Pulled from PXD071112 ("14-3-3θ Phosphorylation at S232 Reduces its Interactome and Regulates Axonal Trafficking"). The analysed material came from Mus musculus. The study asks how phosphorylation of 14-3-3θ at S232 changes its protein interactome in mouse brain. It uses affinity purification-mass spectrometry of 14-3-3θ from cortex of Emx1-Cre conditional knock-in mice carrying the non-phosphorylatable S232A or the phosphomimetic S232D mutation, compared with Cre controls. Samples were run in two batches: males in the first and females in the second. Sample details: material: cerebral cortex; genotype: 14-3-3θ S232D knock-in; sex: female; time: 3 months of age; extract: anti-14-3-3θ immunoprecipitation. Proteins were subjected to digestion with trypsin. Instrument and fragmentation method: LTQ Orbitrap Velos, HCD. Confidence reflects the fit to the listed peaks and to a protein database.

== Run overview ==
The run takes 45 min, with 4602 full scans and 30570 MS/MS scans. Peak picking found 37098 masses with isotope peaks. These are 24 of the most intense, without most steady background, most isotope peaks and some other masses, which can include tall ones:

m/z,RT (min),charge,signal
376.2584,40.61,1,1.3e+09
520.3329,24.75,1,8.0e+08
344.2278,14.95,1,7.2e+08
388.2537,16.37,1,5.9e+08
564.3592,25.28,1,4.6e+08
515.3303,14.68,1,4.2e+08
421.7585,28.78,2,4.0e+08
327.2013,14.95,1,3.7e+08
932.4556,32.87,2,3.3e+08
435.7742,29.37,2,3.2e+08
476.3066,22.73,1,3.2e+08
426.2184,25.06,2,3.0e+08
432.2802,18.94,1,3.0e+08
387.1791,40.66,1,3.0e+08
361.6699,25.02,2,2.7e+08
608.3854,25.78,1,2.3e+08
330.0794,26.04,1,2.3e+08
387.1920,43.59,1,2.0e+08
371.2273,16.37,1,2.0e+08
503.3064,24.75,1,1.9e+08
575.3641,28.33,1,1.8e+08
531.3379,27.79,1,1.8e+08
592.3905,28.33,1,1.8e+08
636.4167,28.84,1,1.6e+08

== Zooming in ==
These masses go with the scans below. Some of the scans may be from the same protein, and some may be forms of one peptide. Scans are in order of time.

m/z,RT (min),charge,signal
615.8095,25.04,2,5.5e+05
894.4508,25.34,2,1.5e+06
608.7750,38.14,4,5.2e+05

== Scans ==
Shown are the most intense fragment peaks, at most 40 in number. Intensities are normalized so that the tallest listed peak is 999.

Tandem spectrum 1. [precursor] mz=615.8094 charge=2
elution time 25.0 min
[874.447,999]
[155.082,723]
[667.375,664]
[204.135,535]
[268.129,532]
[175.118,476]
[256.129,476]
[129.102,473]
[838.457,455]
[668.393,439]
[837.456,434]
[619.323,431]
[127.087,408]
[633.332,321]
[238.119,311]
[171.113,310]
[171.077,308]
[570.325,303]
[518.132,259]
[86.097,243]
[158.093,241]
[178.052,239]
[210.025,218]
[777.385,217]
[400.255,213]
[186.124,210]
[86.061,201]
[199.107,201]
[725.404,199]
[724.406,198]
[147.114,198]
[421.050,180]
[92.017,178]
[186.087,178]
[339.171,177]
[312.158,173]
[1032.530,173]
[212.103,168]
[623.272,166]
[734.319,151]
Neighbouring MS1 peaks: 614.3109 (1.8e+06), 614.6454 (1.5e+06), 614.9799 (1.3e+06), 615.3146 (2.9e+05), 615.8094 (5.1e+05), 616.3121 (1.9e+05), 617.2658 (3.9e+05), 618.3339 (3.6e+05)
Putative peptide: TPGTPGTPSYPR (firm)
Protein: Microtubule-associated protein 2 (Map2, P20357)
Peak identities: 158.093 is y1-NH3, 171.113 is a2, 175.118 is y1, 199.107 is b2, 238.119 is b3-H2O, 256.129 is b3, 339.171 is b4-H2O, 619.323 is y5, 777.385 is y7, 874.447 is y8, 1032.530 is y10

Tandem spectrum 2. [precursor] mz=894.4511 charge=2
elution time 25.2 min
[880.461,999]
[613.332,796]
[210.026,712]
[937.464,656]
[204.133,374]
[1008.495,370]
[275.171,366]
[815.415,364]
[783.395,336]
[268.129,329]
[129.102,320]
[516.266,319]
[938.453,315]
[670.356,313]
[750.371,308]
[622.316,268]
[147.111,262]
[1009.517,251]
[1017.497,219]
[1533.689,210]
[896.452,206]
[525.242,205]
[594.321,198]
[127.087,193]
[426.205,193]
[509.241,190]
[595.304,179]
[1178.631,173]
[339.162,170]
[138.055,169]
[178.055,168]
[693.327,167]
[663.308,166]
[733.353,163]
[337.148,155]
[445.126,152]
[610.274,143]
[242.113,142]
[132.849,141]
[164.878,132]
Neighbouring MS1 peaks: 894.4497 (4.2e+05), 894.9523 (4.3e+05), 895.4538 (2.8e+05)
Putative peptide: TGPP(ox)GPSGIAGPP(ox)GPP(ox)GAAGK (fair)
Protein: Collagen alpha-2(I) chain (Col1a2, Q01149), if the peptide is right
Peak identities: 129.102 is y1-H2O, 147.111 is y1, 204.133 is y2, 242.113 is internal GPS, 268.129 is internal GPP(ox), 275.171 is y3, 426.205 is b5, 610.274 is b7, 613.332 is y7, 670.356 is y8, 783.395 is y9, 815.415 is y19++, 880.461 is y10, 937.464 is y11, 1008.495 is y12, 1178.631 is y14

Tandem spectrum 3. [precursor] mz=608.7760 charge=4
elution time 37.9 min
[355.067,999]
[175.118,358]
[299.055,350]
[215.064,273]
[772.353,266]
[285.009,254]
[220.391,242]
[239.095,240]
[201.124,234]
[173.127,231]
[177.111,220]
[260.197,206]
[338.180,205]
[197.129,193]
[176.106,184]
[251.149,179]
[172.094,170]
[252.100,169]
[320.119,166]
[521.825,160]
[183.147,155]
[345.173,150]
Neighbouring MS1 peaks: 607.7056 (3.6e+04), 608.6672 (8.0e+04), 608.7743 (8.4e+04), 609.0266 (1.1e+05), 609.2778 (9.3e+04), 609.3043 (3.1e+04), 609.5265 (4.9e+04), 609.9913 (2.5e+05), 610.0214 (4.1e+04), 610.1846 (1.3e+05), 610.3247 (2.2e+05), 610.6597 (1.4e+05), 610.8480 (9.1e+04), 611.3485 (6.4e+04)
Putative peptide: no peptide assigned

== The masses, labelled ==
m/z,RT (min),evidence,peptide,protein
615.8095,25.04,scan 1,TPGTPGTPSYPR,Map2
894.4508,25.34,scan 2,TGPP(ox)GPSGIAGPP(ox)GPP(ox)GAAGK (uncertain),"Col1a2, if the peptide is right"
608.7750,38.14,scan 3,unknown,-